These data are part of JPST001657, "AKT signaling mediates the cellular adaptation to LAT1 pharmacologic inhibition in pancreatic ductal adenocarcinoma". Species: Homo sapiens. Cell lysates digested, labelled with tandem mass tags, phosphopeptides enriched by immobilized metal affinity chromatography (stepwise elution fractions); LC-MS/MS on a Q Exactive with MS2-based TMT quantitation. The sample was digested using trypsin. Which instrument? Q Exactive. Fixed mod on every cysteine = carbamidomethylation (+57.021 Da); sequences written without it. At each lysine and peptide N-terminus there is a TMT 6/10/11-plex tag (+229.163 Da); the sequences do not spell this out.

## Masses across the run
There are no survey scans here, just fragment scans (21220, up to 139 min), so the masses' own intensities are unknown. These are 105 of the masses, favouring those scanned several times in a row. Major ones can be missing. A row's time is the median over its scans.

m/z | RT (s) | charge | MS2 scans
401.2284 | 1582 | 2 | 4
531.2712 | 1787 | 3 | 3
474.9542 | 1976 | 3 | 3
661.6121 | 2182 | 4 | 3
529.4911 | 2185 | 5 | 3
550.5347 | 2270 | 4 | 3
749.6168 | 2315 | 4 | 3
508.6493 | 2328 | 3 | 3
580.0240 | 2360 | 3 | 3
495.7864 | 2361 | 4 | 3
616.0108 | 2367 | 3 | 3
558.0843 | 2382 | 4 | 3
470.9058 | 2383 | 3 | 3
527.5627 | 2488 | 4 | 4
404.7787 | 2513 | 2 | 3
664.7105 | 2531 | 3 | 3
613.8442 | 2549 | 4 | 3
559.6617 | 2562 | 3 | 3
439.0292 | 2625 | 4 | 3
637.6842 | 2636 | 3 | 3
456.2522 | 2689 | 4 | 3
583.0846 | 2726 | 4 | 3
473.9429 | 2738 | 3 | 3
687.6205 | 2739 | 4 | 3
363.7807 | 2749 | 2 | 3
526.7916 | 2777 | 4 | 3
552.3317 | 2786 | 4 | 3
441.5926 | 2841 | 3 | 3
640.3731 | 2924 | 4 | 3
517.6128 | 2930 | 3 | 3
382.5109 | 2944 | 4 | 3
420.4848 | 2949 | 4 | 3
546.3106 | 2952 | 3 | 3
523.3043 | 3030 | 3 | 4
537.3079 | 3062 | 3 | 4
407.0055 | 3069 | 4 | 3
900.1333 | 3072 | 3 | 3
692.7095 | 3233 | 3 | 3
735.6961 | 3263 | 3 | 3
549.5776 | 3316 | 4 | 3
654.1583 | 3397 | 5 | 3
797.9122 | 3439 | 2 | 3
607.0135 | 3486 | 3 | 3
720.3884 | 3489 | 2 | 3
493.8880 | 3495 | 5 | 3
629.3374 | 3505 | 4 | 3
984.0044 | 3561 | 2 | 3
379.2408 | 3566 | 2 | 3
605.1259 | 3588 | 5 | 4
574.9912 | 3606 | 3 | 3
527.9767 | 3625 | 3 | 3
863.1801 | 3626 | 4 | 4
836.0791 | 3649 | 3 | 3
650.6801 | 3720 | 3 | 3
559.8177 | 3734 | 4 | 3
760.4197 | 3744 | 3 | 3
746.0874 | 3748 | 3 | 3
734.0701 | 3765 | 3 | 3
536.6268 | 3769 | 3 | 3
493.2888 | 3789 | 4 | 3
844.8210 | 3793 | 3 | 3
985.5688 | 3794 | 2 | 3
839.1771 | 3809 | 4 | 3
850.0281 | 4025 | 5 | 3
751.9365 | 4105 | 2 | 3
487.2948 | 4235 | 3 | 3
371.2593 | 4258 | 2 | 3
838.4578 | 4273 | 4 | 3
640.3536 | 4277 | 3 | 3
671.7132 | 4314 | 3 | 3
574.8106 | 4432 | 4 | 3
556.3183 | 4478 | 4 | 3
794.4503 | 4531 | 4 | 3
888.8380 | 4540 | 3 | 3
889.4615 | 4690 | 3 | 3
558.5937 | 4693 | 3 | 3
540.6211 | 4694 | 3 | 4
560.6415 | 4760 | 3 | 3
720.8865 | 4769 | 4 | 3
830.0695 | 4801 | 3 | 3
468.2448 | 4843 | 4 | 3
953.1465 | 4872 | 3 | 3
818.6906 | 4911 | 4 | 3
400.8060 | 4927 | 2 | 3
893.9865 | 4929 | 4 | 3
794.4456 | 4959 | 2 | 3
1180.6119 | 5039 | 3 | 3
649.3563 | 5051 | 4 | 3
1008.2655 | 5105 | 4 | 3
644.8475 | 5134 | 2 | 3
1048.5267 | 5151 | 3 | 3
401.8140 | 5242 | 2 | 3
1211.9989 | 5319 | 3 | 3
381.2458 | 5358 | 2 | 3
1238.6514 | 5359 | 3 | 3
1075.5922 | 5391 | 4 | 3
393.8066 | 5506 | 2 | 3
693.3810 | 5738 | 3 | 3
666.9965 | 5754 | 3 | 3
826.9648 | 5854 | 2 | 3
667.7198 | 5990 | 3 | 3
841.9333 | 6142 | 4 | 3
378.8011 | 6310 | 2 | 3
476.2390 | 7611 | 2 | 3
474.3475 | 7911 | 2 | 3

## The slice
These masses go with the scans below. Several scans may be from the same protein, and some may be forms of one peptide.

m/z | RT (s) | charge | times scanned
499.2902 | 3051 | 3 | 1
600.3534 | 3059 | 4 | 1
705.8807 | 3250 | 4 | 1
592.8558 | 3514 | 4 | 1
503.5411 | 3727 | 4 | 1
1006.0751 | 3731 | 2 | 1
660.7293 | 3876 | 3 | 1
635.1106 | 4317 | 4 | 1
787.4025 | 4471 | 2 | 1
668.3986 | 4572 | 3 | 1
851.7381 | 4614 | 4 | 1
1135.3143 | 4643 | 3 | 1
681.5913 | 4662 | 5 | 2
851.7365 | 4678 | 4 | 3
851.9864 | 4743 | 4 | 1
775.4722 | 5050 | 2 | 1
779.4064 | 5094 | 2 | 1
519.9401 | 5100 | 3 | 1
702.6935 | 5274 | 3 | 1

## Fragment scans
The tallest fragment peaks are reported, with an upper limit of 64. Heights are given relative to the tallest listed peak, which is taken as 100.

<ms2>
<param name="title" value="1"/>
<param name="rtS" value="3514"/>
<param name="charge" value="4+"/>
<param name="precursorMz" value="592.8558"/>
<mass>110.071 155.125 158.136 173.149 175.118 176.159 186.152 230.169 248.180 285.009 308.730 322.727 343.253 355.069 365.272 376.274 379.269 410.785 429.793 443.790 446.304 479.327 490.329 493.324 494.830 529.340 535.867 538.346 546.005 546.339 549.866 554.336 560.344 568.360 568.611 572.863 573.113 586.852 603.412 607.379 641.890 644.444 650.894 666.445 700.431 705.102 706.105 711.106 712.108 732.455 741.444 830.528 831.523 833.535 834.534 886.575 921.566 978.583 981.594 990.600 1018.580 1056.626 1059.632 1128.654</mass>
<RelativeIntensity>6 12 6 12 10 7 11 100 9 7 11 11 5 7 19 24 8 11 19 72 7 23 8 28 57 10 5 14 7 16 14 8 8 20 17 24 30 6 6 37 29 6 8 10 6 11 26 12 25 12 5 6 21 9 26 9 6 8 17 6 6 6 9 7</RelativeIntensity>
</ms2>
Proposed sequence: GKIEVLDS(ph)PASKK, probability 99%
Matched peaks: 376.274 y1+ +K | 410.785 y3++ +SK | 446.304 y4++ +A | 494.830 y5++ +P | 644.444 b2+ +GK | 322.727 b2++ | 379.269 b3++ +I | 886.575 b4+ +E | 443.790 b4++ | 493.324 b5++ +V | 549.866 b6++ +L | 607.379 b7++ +D | 529.340 y6-H3PO4++ | 586.852 y7-H3PO4++ | 641.890 b8-H3PO4++ | 568.360 p-H3PO4++++ | 230.169 intact tag | 568.611 p-H3PO4++++ iso1

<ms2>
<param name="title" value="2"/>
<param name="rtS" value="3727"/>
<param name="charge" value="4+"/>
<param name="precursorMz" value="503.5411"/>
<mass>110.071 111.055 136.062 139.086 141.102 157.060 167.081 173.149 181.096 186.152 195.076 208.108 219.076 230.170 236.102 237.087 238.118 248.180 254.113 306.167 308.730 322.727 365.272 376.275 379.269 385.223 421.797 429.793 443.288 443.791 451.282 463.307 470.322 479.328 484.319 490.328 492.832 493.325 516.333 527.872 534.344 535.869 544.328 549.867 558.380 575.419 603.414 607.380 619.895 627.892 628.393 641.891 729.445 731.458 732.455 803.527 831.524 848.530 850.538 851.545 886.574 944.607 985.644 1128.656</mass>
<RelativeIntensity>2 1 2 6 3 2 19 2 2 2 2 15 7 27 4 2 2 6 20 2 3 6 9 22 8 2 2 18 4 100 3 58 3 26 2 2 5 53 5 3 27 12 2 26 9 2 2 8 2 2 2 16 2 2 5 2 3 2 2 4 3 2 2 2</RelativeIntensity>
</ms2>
Against scan 1, this peptide measures about 357.26 Da lighter. Recurring here: scan 1's b2++, b3++, b4+, b4++, b5++, b6++, b7++ and y1+.
Proposed sequence: GKIEVLDS(ph)PASK, probability 99%
Matched peaks: 376.275 y1+ +K | 463.307 y2+ +S | 534.344 y3+ +A | 322.727 b2++ +GK | 379.269 b3++ +I | 886.574 b4+ +E | 443.791 b4++ | 985.644 b5+ +V | 493.325 b5++ | 549.867 b6++ +L | 607.380 b7++ +D | 516.333 y3-H2O+ | 484.319 b5-H2O++ | 641.891 b8-H3PO4++ | 230.170 intact tag

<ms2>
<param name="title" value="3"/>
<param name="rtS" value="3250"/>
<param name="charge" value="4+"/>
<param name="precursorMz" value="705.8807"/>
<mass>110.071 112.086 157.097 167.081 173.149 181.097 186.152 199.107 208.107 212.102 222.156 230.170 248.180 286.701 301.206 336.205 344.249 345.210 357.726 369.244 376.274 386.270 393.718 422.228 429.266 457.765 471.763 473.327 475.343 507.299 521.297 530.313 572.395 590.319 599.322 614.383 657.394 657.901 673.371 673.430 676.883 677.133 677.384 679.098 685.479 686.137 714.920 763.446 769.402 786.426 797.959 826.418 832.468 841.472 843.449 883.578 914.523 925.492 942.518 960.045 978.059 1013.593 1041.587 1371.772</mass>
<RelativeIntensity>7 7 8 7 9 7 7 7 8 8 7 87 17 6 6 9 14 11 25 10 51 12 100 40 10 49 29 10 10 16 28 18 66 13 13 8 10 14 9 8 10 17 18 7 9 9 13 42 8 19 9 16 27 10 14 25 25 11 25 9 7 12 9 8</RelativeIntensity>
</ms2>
Proposed sequence: RPTSNGVVSS(ph)PNSTSRPTLPVK picked at isotope +1, probability 70%; RPT(ph)SN(deam)GVVSSPNSTSRPTLPVK, probability 20%
Matched peaks, taking the likeliest candidate: 376.274 y1+ +K | 475.343 y2+ +V | 572.395 y3+ +P | 286.701 y3++ | 685.479 y4+ +L | 883.578 y6+ +PT | 614.383 y9++ +TSR | 657.901 y10++ +S | 714.920 y11++ +N | 763.446 y12++ +P | 386.270 b1+ +R | 336.205 b4++ +PTS | 797.959 y13-H3PO4++ | 841.472 y14-H3PO4++ | 112.086 R-NH3 immonium | 230.170 intact tag

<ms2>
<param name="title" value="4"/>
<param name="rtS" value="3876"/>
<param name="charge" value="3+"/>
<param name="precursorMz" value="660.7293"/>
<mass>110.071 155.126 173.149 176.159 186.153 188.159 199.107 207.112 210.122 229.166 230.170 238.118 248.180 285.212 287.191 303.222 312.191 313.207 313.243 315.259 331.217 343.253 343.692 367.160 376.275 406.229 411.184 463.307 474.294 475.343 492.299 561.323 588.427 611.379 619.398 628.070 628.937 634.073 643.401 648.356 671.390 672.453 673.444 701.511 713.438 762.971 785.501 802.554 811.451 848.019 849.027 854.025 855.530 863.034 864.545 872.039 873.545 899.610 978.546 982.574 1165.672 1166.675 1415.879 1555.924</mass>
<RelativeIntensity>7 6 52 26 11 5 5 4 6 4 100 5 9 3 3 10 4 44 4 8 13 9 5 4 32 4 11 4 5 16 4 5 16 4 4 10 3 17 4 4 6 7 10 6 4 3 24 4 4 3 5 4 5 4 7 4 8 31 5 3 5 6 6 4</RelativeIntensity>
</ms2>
Proposed sequence: T(ph)PESKPTILVK, probability 99%
Matched peaks: 376.275 y1+ +K | 475.343 y2+ +V | 588.427 y3+ +L | 701.511 y4+ +I | 802.554 y5+ +T | 899.610 y6+ +P | 628.937 y7++ +K | 672.453 y8++ +S | 785.501 y10++ +PE | 411.184 b1+ +T(ph) | 492.299 b5-H3PO4++ | 628.070 p-H3PO4+++ | 312.191 PTI internal | 643.401 SKPT internal | 671.390 PESK internal | 230.170 intact tag

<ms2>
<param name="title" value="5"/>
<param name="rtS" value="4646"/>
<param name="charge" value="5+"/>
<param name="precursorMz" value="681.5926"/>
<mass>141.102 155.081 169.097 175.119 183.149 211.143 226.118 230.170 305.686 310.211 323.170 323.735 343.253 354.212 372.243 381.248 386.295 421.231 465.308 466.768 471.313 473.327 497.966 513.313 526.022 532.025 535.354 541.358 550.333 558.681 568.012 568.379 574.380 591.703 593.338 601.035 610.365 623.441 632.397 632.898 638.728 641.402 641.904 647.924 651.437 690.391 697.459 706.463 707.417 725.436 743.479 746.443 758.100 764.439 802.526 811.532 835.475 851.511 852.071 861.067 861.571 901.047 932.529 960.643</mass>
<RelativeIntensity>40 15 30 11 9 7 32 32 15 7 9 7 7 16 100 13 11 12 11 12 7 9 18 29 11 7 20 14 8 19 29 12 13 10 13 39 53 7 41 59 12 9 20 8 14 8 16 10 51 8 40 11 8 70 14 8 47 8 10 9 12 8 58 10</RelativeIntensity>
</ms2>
Proposed sequence: SKS(ph)PPKVPIVIQDDSLPAGPPPQIR, probability 80%; S(ph)KSPPKVPIVIQDDSLPAGPPPQIR, probability 20%
Matched peaks, taking the likeliest candidate: 175.119 y1+ +R | 513.313 y4+ +PQI | 610.365 y5+ +P | 305.686 y5++ | 707.417 y6+ +P | 354.212 y6++ | 764.439 y7+ +G | 835.475 y8+ +A | 932.529 y9+ +P | 466.768 y9++ | 421.231 b3++ +SKS(ph) | 746.443 b7++ | 497.966 b7+++ | 851.511 b9++ +PI | 568.012 b9+++ | 901.047 b10++ +V | 601.035 b10+++ | 638.728 b11+++ +I | 758.100 b14+++ +QDD | 593.338 y5-NH3+ | 690.391 y6-NH3+ | 743.479 b3-H3PO4+ | 372.243 b3-H3PO4++ | 647.924 b6-H3PO4++ | 697.459 b7-H3PO4++ | 802.526 b9-H3PO4++ | 141.102 PA-CO internal | 155.081 GP internal | 169.097 PA internal | 183.149 PI-CO internal | 211.143 PI internal | 226.118 PQ internal | 310.211 VPI internal | 323.170 PPQ internal | 651.437 PPKV internal | 861.571 PPKVPI internal | 230.170 intact tag

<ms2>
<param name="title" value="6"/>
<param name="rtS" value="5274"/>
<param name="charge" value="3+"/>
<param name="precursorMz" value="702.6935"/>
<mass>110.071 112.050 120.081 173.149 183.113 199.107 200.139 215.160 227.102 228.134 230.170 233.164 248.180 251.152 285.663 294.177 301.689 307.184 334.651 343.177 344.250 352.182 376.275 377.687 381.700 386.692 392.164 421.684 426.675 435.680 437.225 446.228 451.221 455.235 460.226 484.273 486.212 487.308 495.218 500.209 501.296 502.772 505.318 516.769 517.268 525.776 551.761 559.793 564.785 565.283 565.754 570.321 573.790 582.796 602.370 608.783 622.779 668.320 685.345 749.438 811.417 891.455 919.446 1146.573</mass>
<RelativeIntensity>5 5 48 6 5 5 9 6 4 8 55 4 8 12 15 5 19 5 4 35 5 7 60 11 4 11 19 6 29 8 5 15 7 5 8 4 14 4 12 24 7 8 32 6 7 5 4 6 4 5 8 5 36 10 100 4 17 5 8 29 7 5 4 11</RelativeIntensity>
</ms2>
Proposed sequence: RDS(ph)DSFLNIFPEK, probability 99%
Matched peaks: 376.275 y1+ +K | 505.318 y2+ +E | 602.370 y3+ +P | 301.689 y3++ | 749.438 y4+ +F | 501.296 b2+ +RD | 251.152 b2++ | 334.651 b3++ +S(ph) | 392.164 b4++ +D | 435.680 b5++ +S | 565.754 b7++ +FL | 622.779 b8++ +N | 487.308 y2-H2O+ | 484.273 b2-NH3+ | 570.321 b3-H3PO4+ | 285.663 b3-H3PO4++ | 685.345 b4-H3PO4+ | 343.177 b4-H3PO4++ | 386.692 b5-H3PO4++ | 426.675 b5-H2O++ | 919.446 b6-H3PO4+ | 460.226 b6-H3PO4++ | 500.209 b6-H2O++ | 516.769 b7-H3PO4++ | 1146.573 b8-H3PO4+ | 573.790 b8-H3PO4++ | 199.107 PE-CO internal | 200.139 LN-CO internal | 227.102 PE internal | 228.134 LN internal | 120.081 F immonium | 230.170 intact tag | 517.268 b7-H3PO4++ iso1

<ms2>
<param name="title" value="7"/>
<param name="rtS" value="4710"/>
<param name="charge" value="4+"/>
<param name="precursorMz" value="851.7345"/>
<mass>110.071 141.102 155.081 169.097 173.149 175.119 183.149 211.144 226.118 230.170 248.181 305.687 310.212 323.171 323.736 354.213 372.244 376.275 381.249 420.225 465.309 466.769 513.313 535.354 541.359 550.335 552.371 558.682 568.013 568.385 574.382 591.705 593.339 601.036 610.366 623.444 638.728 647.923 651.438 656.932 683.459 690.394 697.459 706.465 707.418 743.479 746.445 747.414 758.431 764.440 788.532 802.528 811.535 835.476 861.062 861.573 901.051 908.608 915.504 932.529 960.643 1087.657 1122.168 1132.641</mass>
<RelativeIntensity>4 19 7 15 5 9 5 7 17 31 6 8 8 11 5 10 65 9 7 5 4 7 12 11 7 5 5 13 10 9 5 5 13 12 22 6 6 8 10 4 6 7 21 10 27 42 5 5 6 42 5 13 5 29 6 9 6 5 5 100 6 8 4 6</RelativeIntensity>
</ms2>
Proposed sequence: SKS(ph)PPKVPIVIQDDSLPAGPPPQIR, probability 90%; S(ph)KSPPKVPIVIQDDSLPAGPPPQIR, probability 10%
Matched peaks, taking the likeliest candidate: 175.119 y1+ +R | 513.313 y4+ +PQI | 610.366 y5+ +P | 305.687 y5++ | 707.418 y6+ +P | 354.213 y6++ | 764.440 y7+ +G | 835.476 y8+ +A | 932.529 y9+ +P | 466.769 y9++ | 1132.641 y11+ +SL | 746.445 b7++ | 568.013 b9+++ +PI | 901.051 b10++ +V | 601.036 b10+++ | 638.728 b11+++ +I | 593.339 y5-NH3+ | 690.394 y6-NH3+ | 747.414 y7-NH3+ | 915.504 y9-NH3+ | 743.479 b3-H3PO4+ | 372.244 b3-H3PO4++ | 647.923 b6-H3PO4++ | 697.459 b7-H3PO4++ | 802.528 b9-H3PO4++ | 908.608 b11-H3PO4++ | 1087.657 b14-H3PO4++ | 141.102 PA-CO internal | 155.081 GP internal | 169.097 PA internal | 183.149 PI-CO internal | 211.144 PI internal | 226.118 PQ internal | 310.212 VPI internal | 323.171 PPQ internal | 420.225 PPPQ internal | 552.371 PPK internal | 651.438 PPKV internal | 861.573 PPKVPI internal | 230.170 intact tag

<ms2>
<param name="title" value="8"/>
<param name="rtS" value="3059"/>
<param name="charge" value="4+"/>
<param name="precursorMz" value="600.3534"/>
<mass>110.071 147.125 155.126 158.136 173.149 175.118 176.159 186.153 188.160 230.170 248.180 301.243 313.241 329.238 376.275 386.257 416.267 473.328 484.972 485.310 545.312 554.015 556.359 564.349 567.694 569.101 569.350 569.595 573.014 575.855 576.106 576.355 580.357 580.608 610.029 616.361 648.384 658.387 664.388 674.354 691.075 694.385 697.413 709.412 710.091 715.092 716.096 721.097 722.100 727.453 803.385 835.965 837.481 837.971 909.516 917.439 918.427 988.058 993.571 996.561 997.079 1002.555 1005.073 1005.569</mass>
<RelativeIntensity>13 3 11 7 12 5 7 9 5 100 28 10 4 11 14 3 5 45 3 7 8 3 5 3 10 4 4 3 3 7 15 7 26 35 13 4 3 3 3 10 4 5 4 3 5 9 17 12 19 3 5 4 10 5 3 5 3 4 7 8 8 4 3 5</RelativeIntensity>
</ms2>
Proposed sequence: VSEEENLKKT(ph)PK, probability 90%
Matched peaks: 376.275 y1+ +K | 473.328 y2+ +P | 329.238 b1+ +V | 416.267 b2+ +S | 545.312 b3+ +E | 674.354 b4+ +E | 917.439 b6+ +EN | 556.359 y3-H3PO4+ | 301.243 a1+ | 575.855 p-H3PO4++++ | 230.170 intact tag | 576.106 p-H3PO4++++ iso1 | 576.355 p-H3PO4++++ iso2

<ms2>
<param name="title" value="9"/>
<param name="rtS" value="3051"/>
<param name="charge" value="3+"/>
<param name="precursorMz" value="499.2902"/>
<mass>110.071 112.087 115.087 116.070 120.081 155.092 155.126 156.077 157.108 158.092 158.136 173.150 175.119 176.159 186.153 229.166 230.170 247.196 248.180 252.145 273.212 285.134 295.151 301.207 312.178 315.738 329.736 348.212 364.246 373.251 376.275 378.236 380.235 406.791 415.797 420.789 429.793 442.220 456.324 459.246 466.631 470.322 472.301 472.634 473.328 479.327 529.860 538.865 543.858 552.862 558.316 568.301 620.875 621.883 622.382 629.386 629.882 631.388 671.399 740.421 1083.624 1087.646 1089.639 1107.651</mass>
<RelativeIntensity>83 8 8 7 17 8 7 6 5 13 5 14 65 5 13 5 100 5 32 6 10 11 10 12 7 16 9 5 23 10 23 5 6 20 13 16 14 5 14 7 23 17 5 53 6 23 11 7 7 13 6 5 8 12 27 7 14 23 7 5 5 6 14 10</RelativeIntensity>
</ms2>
Proposed sequence: AKS(ph)IVFHR, probability 99%
Matched peaks: 175.119 y1+ +R | 312.178 y2+ +H | 459.246 y3+ +F | 558.316 y4+ +V | 671.399 y5+ +I | 301.207 b1+ +A | 329.736 b2++ +K | 157.108 y1-H2O+ | 158.092 y1-NH3+ | 295.151 y2-NH3+ | 442.220 y3-NH3+ | 740.421 y6-H3PO4+ | 364.246 b3-H3PO4++ | 420.789 b4-H3PO4++ | 470.322 b5-H3PO4++ | 543.858 b6-H3PO4++ | 273.212 a1+ | 466.631 p-H3PO4+++ | 110.071 H immonium | 112.087 R-NH3 immonium | 120.081 F immonium | 230.170 intact tag

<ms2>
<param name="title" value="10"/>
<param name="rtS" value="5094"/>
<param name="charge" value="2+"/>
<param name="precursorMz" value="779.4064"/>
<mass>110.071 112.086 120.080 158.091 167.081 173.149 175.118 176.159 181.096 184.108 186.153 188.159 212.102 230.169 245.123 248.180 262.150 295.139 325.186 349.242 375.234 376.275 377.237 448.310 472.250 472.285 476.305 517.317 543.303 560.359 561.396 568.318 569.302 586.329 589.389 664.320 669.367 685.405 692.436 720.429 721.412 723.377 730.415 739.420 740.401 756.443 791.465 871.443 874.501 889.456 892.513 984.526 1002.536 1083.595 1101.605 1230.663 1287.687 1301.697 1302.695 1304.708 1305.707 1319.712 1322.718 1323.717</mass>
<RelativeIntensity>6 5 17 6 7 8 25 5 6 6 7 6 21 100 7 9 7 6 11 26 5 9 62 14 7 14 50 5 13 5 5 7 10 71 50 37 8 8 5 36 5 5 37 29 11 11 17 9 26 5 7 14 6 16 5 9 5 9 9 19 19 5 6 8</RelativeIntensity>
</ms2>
Proposed sequence: FVLMAT(ph)PNLSR, probability 99%
Matched peaks: 175.118 y1+ +R | 262.150 y2+ +S | 375.234 y3+ +L | 586.329 y5+ +PN | 377.237 b1+ +F | 476.305 b2+ +V | 589.389 b3+ +L | 720.429 b4+ +M | 791.465 b5+ +A | 158.091 y1-NH3+ | 245.123 y2-NH3+ | 472.250 y4-NH3+ | 568.318 y5-H2O+ | 569.302 y5-NH3+ | 669.367 y6-H3PO4+ | 740.401 y7-H3PO4+ | 871.443 y8-H3PO4+ | 984.526 y9-H3PO4+ | 1083.595 y10-H3PO4+ | 874.501 b6-H3PO4+ | 349.242 a1+ | 448.310 a2+ | 561.396 a3+ | 692.436 a4+ | 730.415 p-H3PO4++ | 184.108 PN-CO internal | 212.102 PN internal | 325.186 PNL internal | 112.086 R-NH3 immonium | 120.080 F immonium | 230.169 intact tag

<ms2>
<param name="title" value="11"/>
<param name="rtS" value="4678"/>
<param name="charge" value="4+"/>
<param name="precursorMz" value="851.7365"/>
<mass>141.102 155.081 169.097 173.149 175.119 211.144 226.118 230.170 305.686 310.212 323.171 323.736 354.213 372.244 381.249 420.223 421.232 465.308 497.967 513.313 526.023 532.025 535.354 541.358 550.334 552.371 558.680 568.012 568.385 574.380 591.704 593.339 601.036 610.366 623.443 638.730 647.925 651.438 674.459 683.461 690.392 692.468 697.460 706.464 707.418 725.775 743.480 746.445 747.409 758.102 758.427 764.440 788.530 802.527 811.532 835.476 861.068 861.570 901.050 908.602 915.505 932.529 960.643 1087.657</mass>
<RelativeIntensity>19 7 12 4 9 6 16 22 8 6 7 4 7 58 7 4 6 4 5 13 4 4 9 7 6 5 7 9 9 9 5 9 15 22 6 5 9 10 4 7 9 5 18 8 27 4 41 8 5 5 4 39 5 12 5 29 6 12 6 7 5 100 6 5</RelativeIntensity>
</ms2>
The same precursor as scan 7. Shared peaks include scan 7's y4+, y5+, y5++, y6+, y6++, y7+, y8+ and y9+.
Proposed sequence: SKS(ph)PPKVPIVIQDDSLPAGPPPQIR, probability 98%
Matched peaks: 175.119 y1+ +R | 513.313 y4+ +PQI | 610.366 y5+ +P | 305.686 y5++ | 707.418 y6+ +P | 354.213 y6++ | 764.440 y7+ +G | 835.476 y8+ +A | 932.529 y9+ +P | 674.459 b2+ +SK | 421.232 b3++ +S(ph) | 746.445 b7++ | 497.967 b7+++ | 568.012 b9+++ +PI | 901.050 b10++ +V | 601.036 b10+++ | 638.730 b11+++ +I | 758.102 b14+++ +QDD | 593.339 y5-NH3+ | 690.392 y6-NH3+ | 747.409 y7-NH3+ | 915.505 y9-NH3+ | 743.480 b3-H3PO4+ | 372.244 b3-H3PO4++ | 647.925 b6-H3PO4++ | 697.460 b7-H3PO4++ | 802.527 b9-H3PO4++ | 908.602 b11-H3PO4++ | 1087.657 b14-H3PO4++ | 141.102 PA-CO internal | 155.081 GP internal | 169.097 PA internal | 211.144 PI internal | 226.118 PQ internal | 310.212 VPI internal | 323.171 PPQ internal | 420.223 PPPQ internal | 552.371 PPK internal | 651.438 PPKV internal | 861.570 PPKVPI internal | 230.170 intact tag

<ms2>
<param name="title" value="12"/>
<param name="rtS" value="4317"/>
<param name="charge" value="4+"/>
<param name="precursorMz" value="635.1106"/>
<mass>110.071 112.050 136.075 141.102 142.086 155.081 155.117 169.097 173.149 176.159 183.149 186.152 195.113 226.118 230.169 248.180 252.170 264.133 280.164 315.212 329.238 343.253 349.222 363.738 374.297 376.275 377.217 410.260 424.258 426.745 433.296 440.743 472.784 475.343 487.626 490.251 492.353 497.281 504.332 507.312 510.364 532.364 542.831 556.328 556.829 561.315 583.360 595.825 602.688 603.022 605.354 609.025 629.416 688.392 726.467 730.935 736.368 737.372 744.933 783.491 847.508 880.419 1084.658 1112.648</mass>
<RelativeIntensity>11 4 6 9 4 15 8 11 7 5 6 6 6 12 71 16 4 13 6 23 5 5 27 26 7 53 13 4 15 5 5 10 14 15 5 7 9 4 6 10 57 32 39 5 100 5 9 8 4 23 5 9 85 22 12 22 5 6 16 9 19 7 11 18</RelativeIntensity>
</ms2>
Proposed sequence: MEKPPAPPS(ph)LPAGPPGVK, probability 99%
Matched peaks: 376.275 y1+ +K | 475.343 y2+ +V | 532.364 y3+ +G | 629.416 y4+ +P | 315.212 y4++ | 726.467 y5+ +P | 363.738 y5++ | 783.491 y6+ +G | 490.251 b2+ +ME | 847.508 b3+ +K | 424.258 b3++ | 472.784 b4++ +P | 1112.648 b6+ +PA | 556.829 b6++ | 605.354 b7++ +P | 688.392 b9-H3PO4++ | 744.933 b10-H3PO4++ | 1084.658 a6+ | 141.102 PA-CO internal | 155.081 GP internal | 169.097 PA internal | 195.113 PP internal | 226.118 PAG internal | 230.169 intact tag

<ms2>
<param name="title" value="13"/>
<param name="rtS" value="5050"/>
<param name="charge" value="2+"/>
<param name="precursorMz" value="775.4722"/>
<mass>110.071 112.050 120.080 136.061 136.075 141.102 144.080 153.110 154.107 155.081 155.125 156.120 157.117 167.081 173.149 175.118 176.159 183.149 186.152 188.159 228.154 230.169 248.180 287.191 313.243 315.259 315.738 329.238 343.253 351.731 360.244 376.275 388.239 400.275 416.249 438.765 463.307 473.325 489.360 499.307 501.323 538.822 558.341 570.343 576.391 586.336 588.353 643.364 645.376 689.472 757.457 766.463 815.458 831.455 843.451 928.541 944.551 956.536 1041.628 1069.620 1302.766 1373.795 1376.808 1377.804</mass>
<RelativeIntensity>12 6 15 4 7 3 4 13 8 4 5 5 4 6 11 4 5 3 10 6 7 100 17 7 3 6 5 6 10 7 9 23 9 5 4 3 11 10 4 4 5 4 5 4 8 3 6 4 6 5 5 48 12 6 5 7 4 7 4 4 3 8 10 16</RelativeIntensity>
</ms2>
Proposed sequence: GTGRREISSK picked at isotope +1, probability 15%; LEETLVM(ox)LK, probability 10%
Matched peaks, taking the likeliest candidate: 376.275 y1+ +K | 463.307 y2+ +S | 287.191 b1+ +G | 388.239 b2+ +T | 757.457 b5+ +GRR | 360.244 a2+ | 230.169 intact tag

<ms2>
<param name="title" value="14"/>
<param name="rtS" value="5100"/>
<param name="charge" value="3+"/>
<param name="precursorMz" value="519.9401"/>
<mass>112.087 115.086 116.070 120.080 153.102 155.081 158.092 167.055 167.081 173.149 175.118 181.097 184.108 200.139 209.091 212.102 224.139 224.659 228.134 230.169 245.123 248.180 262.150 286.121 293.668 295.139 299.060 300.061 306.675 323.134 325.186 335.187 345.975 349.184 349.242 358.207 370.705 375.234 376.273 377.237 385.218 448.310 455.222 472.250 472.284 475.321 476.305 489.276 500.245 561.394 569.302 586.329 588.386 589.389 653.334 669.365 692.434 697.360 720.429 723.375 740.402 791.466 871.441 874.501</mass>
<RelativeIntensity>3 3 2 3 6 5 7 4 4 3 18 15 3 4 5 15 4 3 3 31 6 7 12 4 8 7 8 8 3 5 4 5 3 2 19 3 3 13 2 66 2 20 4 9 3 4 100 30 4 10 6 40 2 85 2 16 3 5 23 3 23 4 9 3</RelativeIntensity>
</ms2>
The same neutral mass as scan 10, at another charge and at about the same time. The peaks in common include scan 10's b2+, b3+, b4+, b5+, y1+, y2+, y3+ and y5+.
Proposed sequence: FVLMAT(ph)PNLSR, probability 99%
Matched peaks: 175.118 y1+ +R | 262.150 y2+ +S | 375.234 y3+ +L | 489.276 y4+ +N | 586.329 y5+ +P | 293.668 y5++ | 377.237 b1+ +F | 476.305 b2+ +V | 589.389 b3+ +L | 720.429 b4+ +M | 791.466 b5+ +A | 158.092 y1-NH3+ | 245.123 y2-NH3+ | 358.207 y3-NH3+ | 472.250 y4-NH3+ | 569.302 y5-NH3+ | 669.365 y6-H3PO4+ | 335.187 y6-H3PO4++ | 740.402 y7-H3PO4+ | 370.705 y7-H3PO4++ | 871.441 y8-H3PO4+ | 874.501 b6-H3PO4+ | 349.242 a1+ | 448.310 a2+ | 561.394 a3+ | 692.434 a4+ | 184.108 PN-CO internal | 200.139 NL-CO internal | 212.102 PN internal | 228.134 NL internal | 325.186 PNL internal | 112.087 R-NH3 immonium | 120.080 F immonium | 230.169 intact tag

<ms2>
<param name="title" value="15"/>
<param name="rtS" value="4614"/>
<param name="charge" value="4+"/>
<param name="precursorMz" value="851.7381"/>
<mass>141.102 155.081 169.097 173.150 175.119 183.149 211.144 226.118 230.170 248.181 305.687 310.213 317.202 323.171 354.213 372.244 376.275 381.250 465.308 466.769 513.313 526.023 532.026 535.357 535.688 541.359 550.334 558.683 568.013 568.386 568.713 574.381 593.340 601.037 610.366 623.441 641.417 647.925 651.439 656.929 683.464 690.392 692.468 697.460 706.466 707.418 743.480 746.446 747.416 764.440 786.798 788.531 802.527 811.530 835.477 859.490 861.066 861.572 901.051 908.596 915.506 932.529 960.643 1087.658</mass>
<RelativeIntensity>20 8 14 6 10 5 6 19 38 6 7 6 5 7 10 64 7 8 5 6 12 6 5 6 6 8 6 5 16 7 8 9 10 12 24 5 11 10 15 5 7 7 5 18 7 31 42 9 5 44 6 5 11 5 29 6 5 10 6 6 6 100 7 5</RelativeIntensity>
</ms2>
Same precursor as scan 11. Shared peaks include that scan's y4+, y5+, y5++, y6+, y6++, y7+, y8+ and y9+.
Proposed sequence: SKS(ph)PPKVPIVIQDDSLPAGPPPQIR, probability 98%
Matched peaks: 175.119 y1+ +R | 513.313 y4+ +PQI | 610.366 y5+ +P | 305.687 y5++ | 707.418 y6+ +P | 354.213 y6++ | 764.440 y7+ +G | 835.477 y8+ +A | 932.529 y9+ +P | 466.769 y9++ | 317.202 b1+ +S | 746.446 b7++ | 568.013 b9+++ +PI | 901.051 b10++ +V | 601.037 b10+++ | 593.340 y5-NH3+ | 690.392 y6-NH3+ | 747.416 y7-NH3+ | 915.506 y9-NH3+ | 743.480 b3-H3PO4+ | 372.244 b3-H3PO4++ | 647.925 b6-H3PO4++ | 697.460 b7-H3PO4++ | 802.527 b9-H3PO4++ | 908.596 b11-H3PO4++ | 1087.658 b14-H3PO4++ | 141.102 PA-CO internal | 155.081 GP internal | 169.097 PA internal | 183.149 PI-CO internal | 211.144 PI internal | 226.118 PQ internal | 310.213 VPI internal | 323.171 PPQ internal | 651.439 PPKV internal | 861.572 PPKVPI internal | 230.170 intact tag

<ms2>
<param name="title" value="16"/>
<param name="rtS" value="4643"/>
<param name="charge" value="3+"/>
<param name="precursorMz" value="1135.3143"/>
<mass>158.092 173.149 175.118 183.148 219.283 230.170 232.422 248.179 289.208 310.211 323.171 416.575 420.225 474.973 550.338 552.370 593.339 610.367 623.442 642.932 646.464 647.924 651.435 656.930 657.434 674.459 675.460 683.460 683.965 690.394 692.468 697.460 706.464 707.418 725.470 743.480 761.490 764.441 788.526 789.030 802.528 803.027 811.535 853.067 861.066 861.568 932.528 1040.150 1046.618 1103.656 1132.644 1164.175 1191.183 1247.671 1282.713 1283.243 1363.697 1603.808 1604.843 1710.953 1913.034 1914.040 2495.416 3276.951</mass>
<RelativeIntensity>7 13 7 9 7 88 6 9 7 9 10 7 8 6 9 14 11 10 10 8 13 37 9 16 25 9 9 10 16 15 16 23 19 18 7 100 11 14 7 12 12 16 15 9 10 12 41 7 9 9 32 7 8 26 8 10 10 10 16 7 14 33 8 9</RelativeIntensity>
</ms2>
The same neutral mass as scan 15, in a different charge state and at about the same time. Recurring here: that scan's y1+, y5+, y6+, y7+ and y9+.
Proposed sequence: SKS(ph)PPKVPIVIQDDSLPAGPPPQIR, probability 95%
Matched peaks: 175.118 y1+ +R | 610.367 y5+ | 707.418 y6+ +P | 764.441 y7+ +G | 932.528 y9+ +PA | 1132.644 y11+ +SL | 1247.671 y12+ +D | 1913.034 y18+ | 674.459 b2+ +SK | 158.092 y1-NH3+ | 593.339 y5-NH3+ | 690.394 y6-NH3+ | 657.434 b2-NH3+ | 743.480 b3-H3PO4+ | 647.924 b6-H3PO4++ | 697.460 b7-H3PO4++ | 802.528 b9-H3PO4++ | 289.208 a1+ | 646.464 a2+ | 310.211 VPI internal | 323.171 PPQ internal | 420.225 PPPQ internal | 552.370 PPK internal | 651.435 PPKV internal | 861.568 PPKVPI internal | 230.170 intact tag | 803.027 b9-H3PO4++ iso1

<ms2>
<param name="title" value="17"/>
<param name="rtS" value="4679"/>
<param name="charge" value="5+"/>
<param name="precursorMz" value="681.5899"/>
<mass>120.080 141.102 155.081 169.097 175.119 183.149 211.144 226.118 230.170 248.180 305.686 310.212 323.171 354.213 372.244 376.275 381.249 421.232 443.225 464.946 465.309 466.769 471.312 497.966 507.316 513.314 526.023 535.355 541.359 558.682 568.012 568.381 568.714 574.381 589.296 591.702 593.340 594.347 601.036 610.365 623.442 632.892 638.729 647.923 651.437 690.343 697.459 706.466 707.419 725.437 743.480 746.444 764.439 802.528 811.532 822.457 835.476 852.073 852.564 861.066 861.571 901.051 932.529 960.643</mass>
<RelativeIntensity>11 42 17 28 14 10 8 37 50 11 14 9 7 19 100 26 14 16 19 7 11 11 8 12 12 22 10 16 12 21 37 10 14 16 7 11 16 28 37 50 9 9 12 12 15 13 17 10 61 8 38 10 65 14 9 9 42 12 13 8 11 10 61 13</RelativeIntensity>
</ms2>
The same neutral mass as scan 11, in a different charge state and at about the same time. The peaks in common include scan 11's y4+, y5+, y5++, y6+, y6++, y7+, y8+ and y9+.
Proposed sequence: SKS(ph)PPKVPIVIQDDSLPAGPPPQIR, probability 85%; S(ph)KSPPKVPIVIQDDSLPAGPPPQIR, probability 15%
Matched peaks, taking the likeliest candidate: 175.119 y1+ +R | 513.314 y4+ +PQI | 610.365 y5+ +P | 305.686 y5++ | 707.419 y6+ +P | 354.213 y6++ | 764.439 y7+ +G | 835.476 y8+ +A | 932.529 y9+ +P | 466.769 y9++ | 421.232 b3++ +SKS(ph) | 464.946 b6+++ +PPK | 746.444 b7++ +V | 497.966 b7+++ | 568.012 b9+++ +PI | 901.051 b10++ +V | 601.036 b10+++ | 638.729 b11+++ +I | 593.340 y5-NH3+ | 743.480 b3-H3PO4+ | 372.244 b3-H3PO4++ | 647.923 b6-H3PO4++ | 697.459 b7-H3PO4++ | 802.528 b9-H3PO4++ | 141.102 PA-CO internal | 155.081 GP internal | 169.097 PA internal | 183.149 PI-CO internal | 211.144 PI internal | 226.118 PQ internal | 310.212 VPI internal | 323.171 PPQ internal | 651.437 PPKV internal | 861.571 PPKVPI internal | 230.170 intact tag

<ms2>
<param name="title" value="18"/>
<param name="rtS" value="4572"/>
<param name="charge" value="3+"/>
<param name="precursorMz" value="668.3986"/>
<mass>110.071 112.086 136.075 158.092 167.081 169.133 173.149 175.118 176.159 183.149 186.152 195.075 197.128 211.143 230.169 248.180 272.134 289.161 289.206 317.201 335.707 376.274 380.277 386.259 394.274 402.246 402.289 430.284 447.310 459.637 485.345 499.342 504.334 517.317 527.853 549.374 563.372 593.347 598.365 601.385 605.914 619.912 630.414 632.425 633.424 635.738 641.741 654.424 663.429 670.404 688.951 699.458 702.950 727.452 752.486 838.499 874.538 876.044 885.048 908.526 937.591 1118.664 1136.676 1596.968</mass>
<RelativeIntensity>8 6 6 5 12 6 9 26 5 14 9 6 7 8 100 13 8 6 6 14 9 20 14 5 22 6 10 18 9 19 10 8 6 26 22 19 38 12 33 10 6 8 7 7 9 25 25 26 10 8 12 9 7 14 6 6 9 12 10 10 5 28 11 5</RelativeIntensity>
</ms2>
Proposed sequence: SIKPLGAIS(ph)PVLNR, probability 99%
Matched peaks: 175.118 y1+ +R | 289.161 y2+ +N | 402.246 y3+ +L | 598.365 y5+ +PV | 317.201 b1+ +S | 430.284 b2+ +I | 394.274 b3++ +K | 499.342 b5++ +PL | 527.853 b6++ +G | 563.372 b7++ +A | 619.912 b8++ +I | 158.092 y1-NH3+ | 272.134 y2-NH3+ | 908.526 y9-H3PO4+ | 1118.664 y11-H3PO4+ | 654.424 b9-H3PO4++ | 702.950 b10-H3PO4++ | 752.486 b11-H3PO4++ | 289.206 a1+ | 402.289 a2+ | 635.738 p-H3PO4+++ | 112.086 R-NH3 immonium | 230.169 intact tag

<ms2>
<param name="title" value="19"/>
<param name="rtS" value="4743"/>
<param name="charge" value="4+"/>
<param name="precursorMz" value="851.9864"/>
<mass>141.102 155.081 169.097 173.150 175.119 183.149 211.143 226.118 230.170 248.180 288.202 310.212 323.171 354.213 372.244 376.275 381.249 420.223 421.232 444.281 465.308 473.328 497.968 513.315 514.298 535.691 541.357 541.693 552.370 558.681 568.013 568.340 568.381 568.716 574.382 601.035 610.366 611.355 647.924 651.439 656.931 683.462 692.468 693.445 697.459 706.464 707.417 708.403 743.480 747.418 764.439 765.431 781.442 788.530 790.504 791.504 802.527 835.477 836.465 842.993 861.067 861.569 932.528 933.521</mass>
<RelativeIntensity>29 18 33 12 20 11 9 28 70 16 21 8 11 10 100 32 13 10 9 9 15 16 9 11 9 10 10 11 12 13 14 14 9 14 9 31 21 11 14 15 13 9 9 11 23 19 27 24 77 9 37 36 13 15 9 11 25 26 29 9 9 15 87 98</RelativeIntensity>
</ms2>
Proposed sequence: SKS(ph)PPKVPIVIQDDSLPAGPPPQIR picked at isotope +1, probability 80%; S(ph)KSPPKVPIVIQDDSLPAGPPPQIR picked at isotope +1, probability 10%; SKSPPKVPIVIQDDS(ph)LPAGPPPQIR picked at isotope +1, probability 5%
Matched peaks, taking the likeliest candidate: 175.119 y1+ +R | 288.202 y2+ +I | 513.315 y4+ +PQ | 610.366 y5+ +P | 707.417 y6+ +P | 354.213 y6++ | 764.439 y7+ +G | 835.477 y8+ +A | 932.528 y9+ +P | 421.232 b3++ +SKS(ph) | 497.968 b7+++ | 568.013 b9+++ +PI | 601.035 b10+++ +V | 747.418 y7-NH3+ | 743.480 b3-H3PO4+ | 372.244 b3-H3PO4++ | 647.924 b6-H3PO4++ | 697.459 b7-H3PO4++ | 802.527 b9-H3PO4++ | 141.102 PA-CO internal | 155.081 GP internal | 169.097 PA internal | 183.149 PI-CO internal | 211.143 PI internal | 226.118 PQ internal | 310.212 VPI internal | 323.171 PPQ internal | 420.223 PPPQ internal | 552.370 PPK internal | 651.439 PPKV internal | 861.569 PPKVPI internal | 230.170 intact tag

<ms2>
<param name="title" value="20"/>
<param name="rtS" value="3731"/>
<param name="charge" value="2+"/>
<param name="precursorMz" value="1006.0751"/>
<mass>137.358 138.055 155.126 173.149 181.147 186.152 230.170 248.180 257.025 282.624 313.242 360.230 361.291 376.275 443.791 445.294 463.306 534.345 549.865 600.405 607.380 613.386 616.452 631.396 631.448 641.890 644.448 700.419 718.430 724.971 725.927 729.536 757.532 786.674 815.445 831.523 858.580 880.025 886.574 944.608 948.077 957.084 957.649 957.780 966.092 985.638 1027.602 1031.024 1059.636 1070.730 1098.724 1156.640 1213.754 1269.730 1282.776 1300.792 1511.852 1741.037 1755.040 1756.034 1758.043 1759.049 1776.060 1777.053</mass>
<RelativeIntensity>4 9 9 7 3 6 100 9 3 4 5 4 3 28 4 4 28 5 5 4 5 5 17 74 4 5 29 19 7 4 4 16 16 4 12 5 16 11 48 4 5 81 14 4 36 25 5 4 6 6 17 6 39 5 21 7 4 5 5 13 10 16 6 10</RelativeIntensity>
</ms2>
Same neutral mass as scan 2, in a different charge state and at about the same time. Shared peaks include that scan's b4+, b5+, b6++, b7++, y1+, y2+ and y3+.
Proposed sequence: GKIEVLDS(ph)PASK, probability 99%
Matched peaks: 376.275 y1+ +K | 463.306 y2+ +S | 534.345 y3+ +A | 631.396 y4+ +P | 644.448 b2+ +GK | 757.532 b3+ +I | 886.574 b4+ +E | 985.638 b5+ +V | 1098.724 b6+ +L | 549.865 b6++ | 1213.754 b7+ +D | 607.380 b7++ | 445.294 y2-H2O+ | 613.386 y4-H2O+ | 700.419 y5-H3PO4+ | 815.445 y6-H3PO4+ | 1027.602 y8-H3PO4+ | 1156.640 y9-H3PO4+ | 1269.730 y10-H3PO4+ | 1282.776 b8-H3PO4+ | 641.890 b8-H3PO4++ | 616.452 a2+ | 729.536 a3+ | 858.580 a4+ | 957.649 a5+ | 1070.730 a6+ | 957.084 p-H3PO4++ | 230.170 intact tag

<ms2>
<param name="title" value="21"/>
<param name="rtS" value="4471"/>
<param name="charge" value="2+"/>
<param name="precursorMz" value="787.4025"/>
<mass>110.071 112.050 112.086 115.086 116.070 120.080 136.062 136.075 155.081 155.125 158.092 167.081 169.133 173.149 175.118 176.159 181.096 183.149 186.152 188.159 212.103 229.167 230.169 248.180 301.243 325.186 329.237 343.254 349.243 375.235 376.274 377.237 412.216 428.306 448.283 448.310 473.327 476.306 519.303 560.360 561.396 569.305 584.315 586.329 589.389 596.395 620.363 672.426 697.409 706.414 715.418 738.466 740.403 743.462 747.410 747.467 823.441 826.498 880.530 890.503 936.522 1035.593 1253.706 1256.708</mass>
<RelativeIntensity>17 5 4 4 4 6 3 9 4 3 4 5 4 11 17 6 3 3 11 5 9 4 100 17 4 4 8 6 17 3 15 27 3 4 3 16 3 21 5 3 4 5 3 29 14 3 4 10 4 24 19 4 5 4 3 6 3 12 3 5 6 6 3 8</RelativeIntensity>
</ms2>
Compared with scan 14, the neutral mass is about 15.99 Da heavier. Shared peaks include scan 14's b1+, b2+, b3+, y1+, y3+ and y5+.
Proposed sequence: FVLM(ox)AT(ph)PNLSR, probability 99%
Matched peaks: 175.118 y1+ +R | 375.235 y3+ +LS | 586.329 y5+ +PN | 377.237 b1+ +F | 476.306 b2+ +V | 589.389 b3+ +L | 158.092 y1-NH3+ | 569.305 y5-NH3+ | 740.403 y7-H3PO4+ | 672.426 b4-CH4SO+ | 743.462 b5-CH4SO+ | 890.503 b6-H3PO4+ | 349.243 a1+ | 448.310 a2+ | 561.396 a3+ | 325.186 PNL internal | 412.216 PNLS internal | 112.086 R-NH3 immonium | 120.080 F immonium | 230.169 intact tag

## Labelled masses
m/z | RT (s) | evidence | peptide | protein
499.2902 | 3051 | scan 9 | AKS(ph)IVFHR | RAN
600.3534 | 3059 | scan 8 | VSEEENLKKT(ph)PK | RRP15
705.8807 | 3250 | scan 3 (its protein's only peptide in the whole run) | RPTSNGVVSS(ph)PNSTSRPTLPVK picked at isotope +1 (modification uncertain) | SZRD1 (rests on one peptide)
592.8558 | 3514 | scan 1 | GKIEVLDS(ph)PASKK | NOPCHAP1
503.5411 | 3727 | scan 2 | GKIEVLDS(ph)PASK | NOPCHAP1
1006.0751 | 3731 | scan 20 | GKIEVLDS(ph)PASK | NOPCHAP1
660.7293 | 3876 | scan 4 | T(ph)PESKPTILVK | RRP15
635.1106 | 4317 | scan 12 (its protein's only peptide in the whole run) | MEKPPAPPS(ph)LPAGPPGVK | SF3A2 (rests on one peptide)
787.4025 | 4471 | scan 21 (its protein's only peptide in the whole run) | FVLM(ox)AT(ph)PNLSR | AGAP1 (rests on one peptide)
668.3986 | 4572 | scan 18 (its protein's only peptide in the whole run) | SIKPLGAIS(ph)PVLNR | PDZD8 (rests on one peptide)
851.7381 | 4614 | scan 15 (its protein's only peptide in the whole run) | SKS(ph)PPKVPIVIQDDSLPAGPPPQIR | SZRD1 (rests on one peptide)
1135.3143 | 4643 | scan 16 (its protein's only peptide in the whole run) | SKS(ph)PPKVPIVIQDDSLPAGPPPQIR | SZRD1 (rests on one peptide)
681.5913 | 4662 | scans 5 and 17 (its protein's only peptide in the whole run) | SKS(ph)PPKVPIVIQDDSLPAGPPPQIR (site uncertain) | SZRD1 (rests on one peptide)
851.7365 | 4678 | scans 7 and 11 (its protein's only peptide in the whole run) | SKS(ph)PPKVPIVIQDDSLPAGPPPQIR | SZRD1 (rests on one peptide)
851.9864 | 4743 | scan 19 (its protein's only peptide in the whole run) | SKS(ph)PPKVPIVIQDDSLPAGPPPQIR picked at isotope +1 (site uncertain) | SZRD1 (rests on one peptide)
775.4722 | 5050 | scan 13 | GTGRREISSK picked at isotope +1 (only a guess) | -
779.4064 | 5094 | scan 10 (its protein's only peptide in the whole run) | FVLMAT(ph)PNLSR | AGAP1 (rests on one peptide)
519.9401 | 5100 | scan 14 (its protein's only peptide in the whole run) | FVLMAT(ph)PNLSR | AGAP1 (rests on one peptide)
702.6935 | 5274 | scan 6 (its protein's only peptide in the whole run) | RDS(ph)DSFLNIFPEK | MACF1 (rests on one peptide)

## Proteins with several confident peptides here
- Scans 1, 2 and 20: 2 peptides of NOP protein chaperone 1 (NOPCHAP1, Q8N5I9). These scans cover residues 171-183 of its 185 residues.
- Scans 3, 5, 7, 11, 15, 16, 17 and 19: 2 peptides of SUZ RNA-binding domain-containing (SZRD1, Q7Z422). These scans cover residues 37-61 and 65-86 of its 152 residues.
- Scans 4 and 8: 2 peptides of RRP15-like protein (RRP15, Q9Y3B9). These scans cover residues 10-21 and 104-114 of its 282 residues.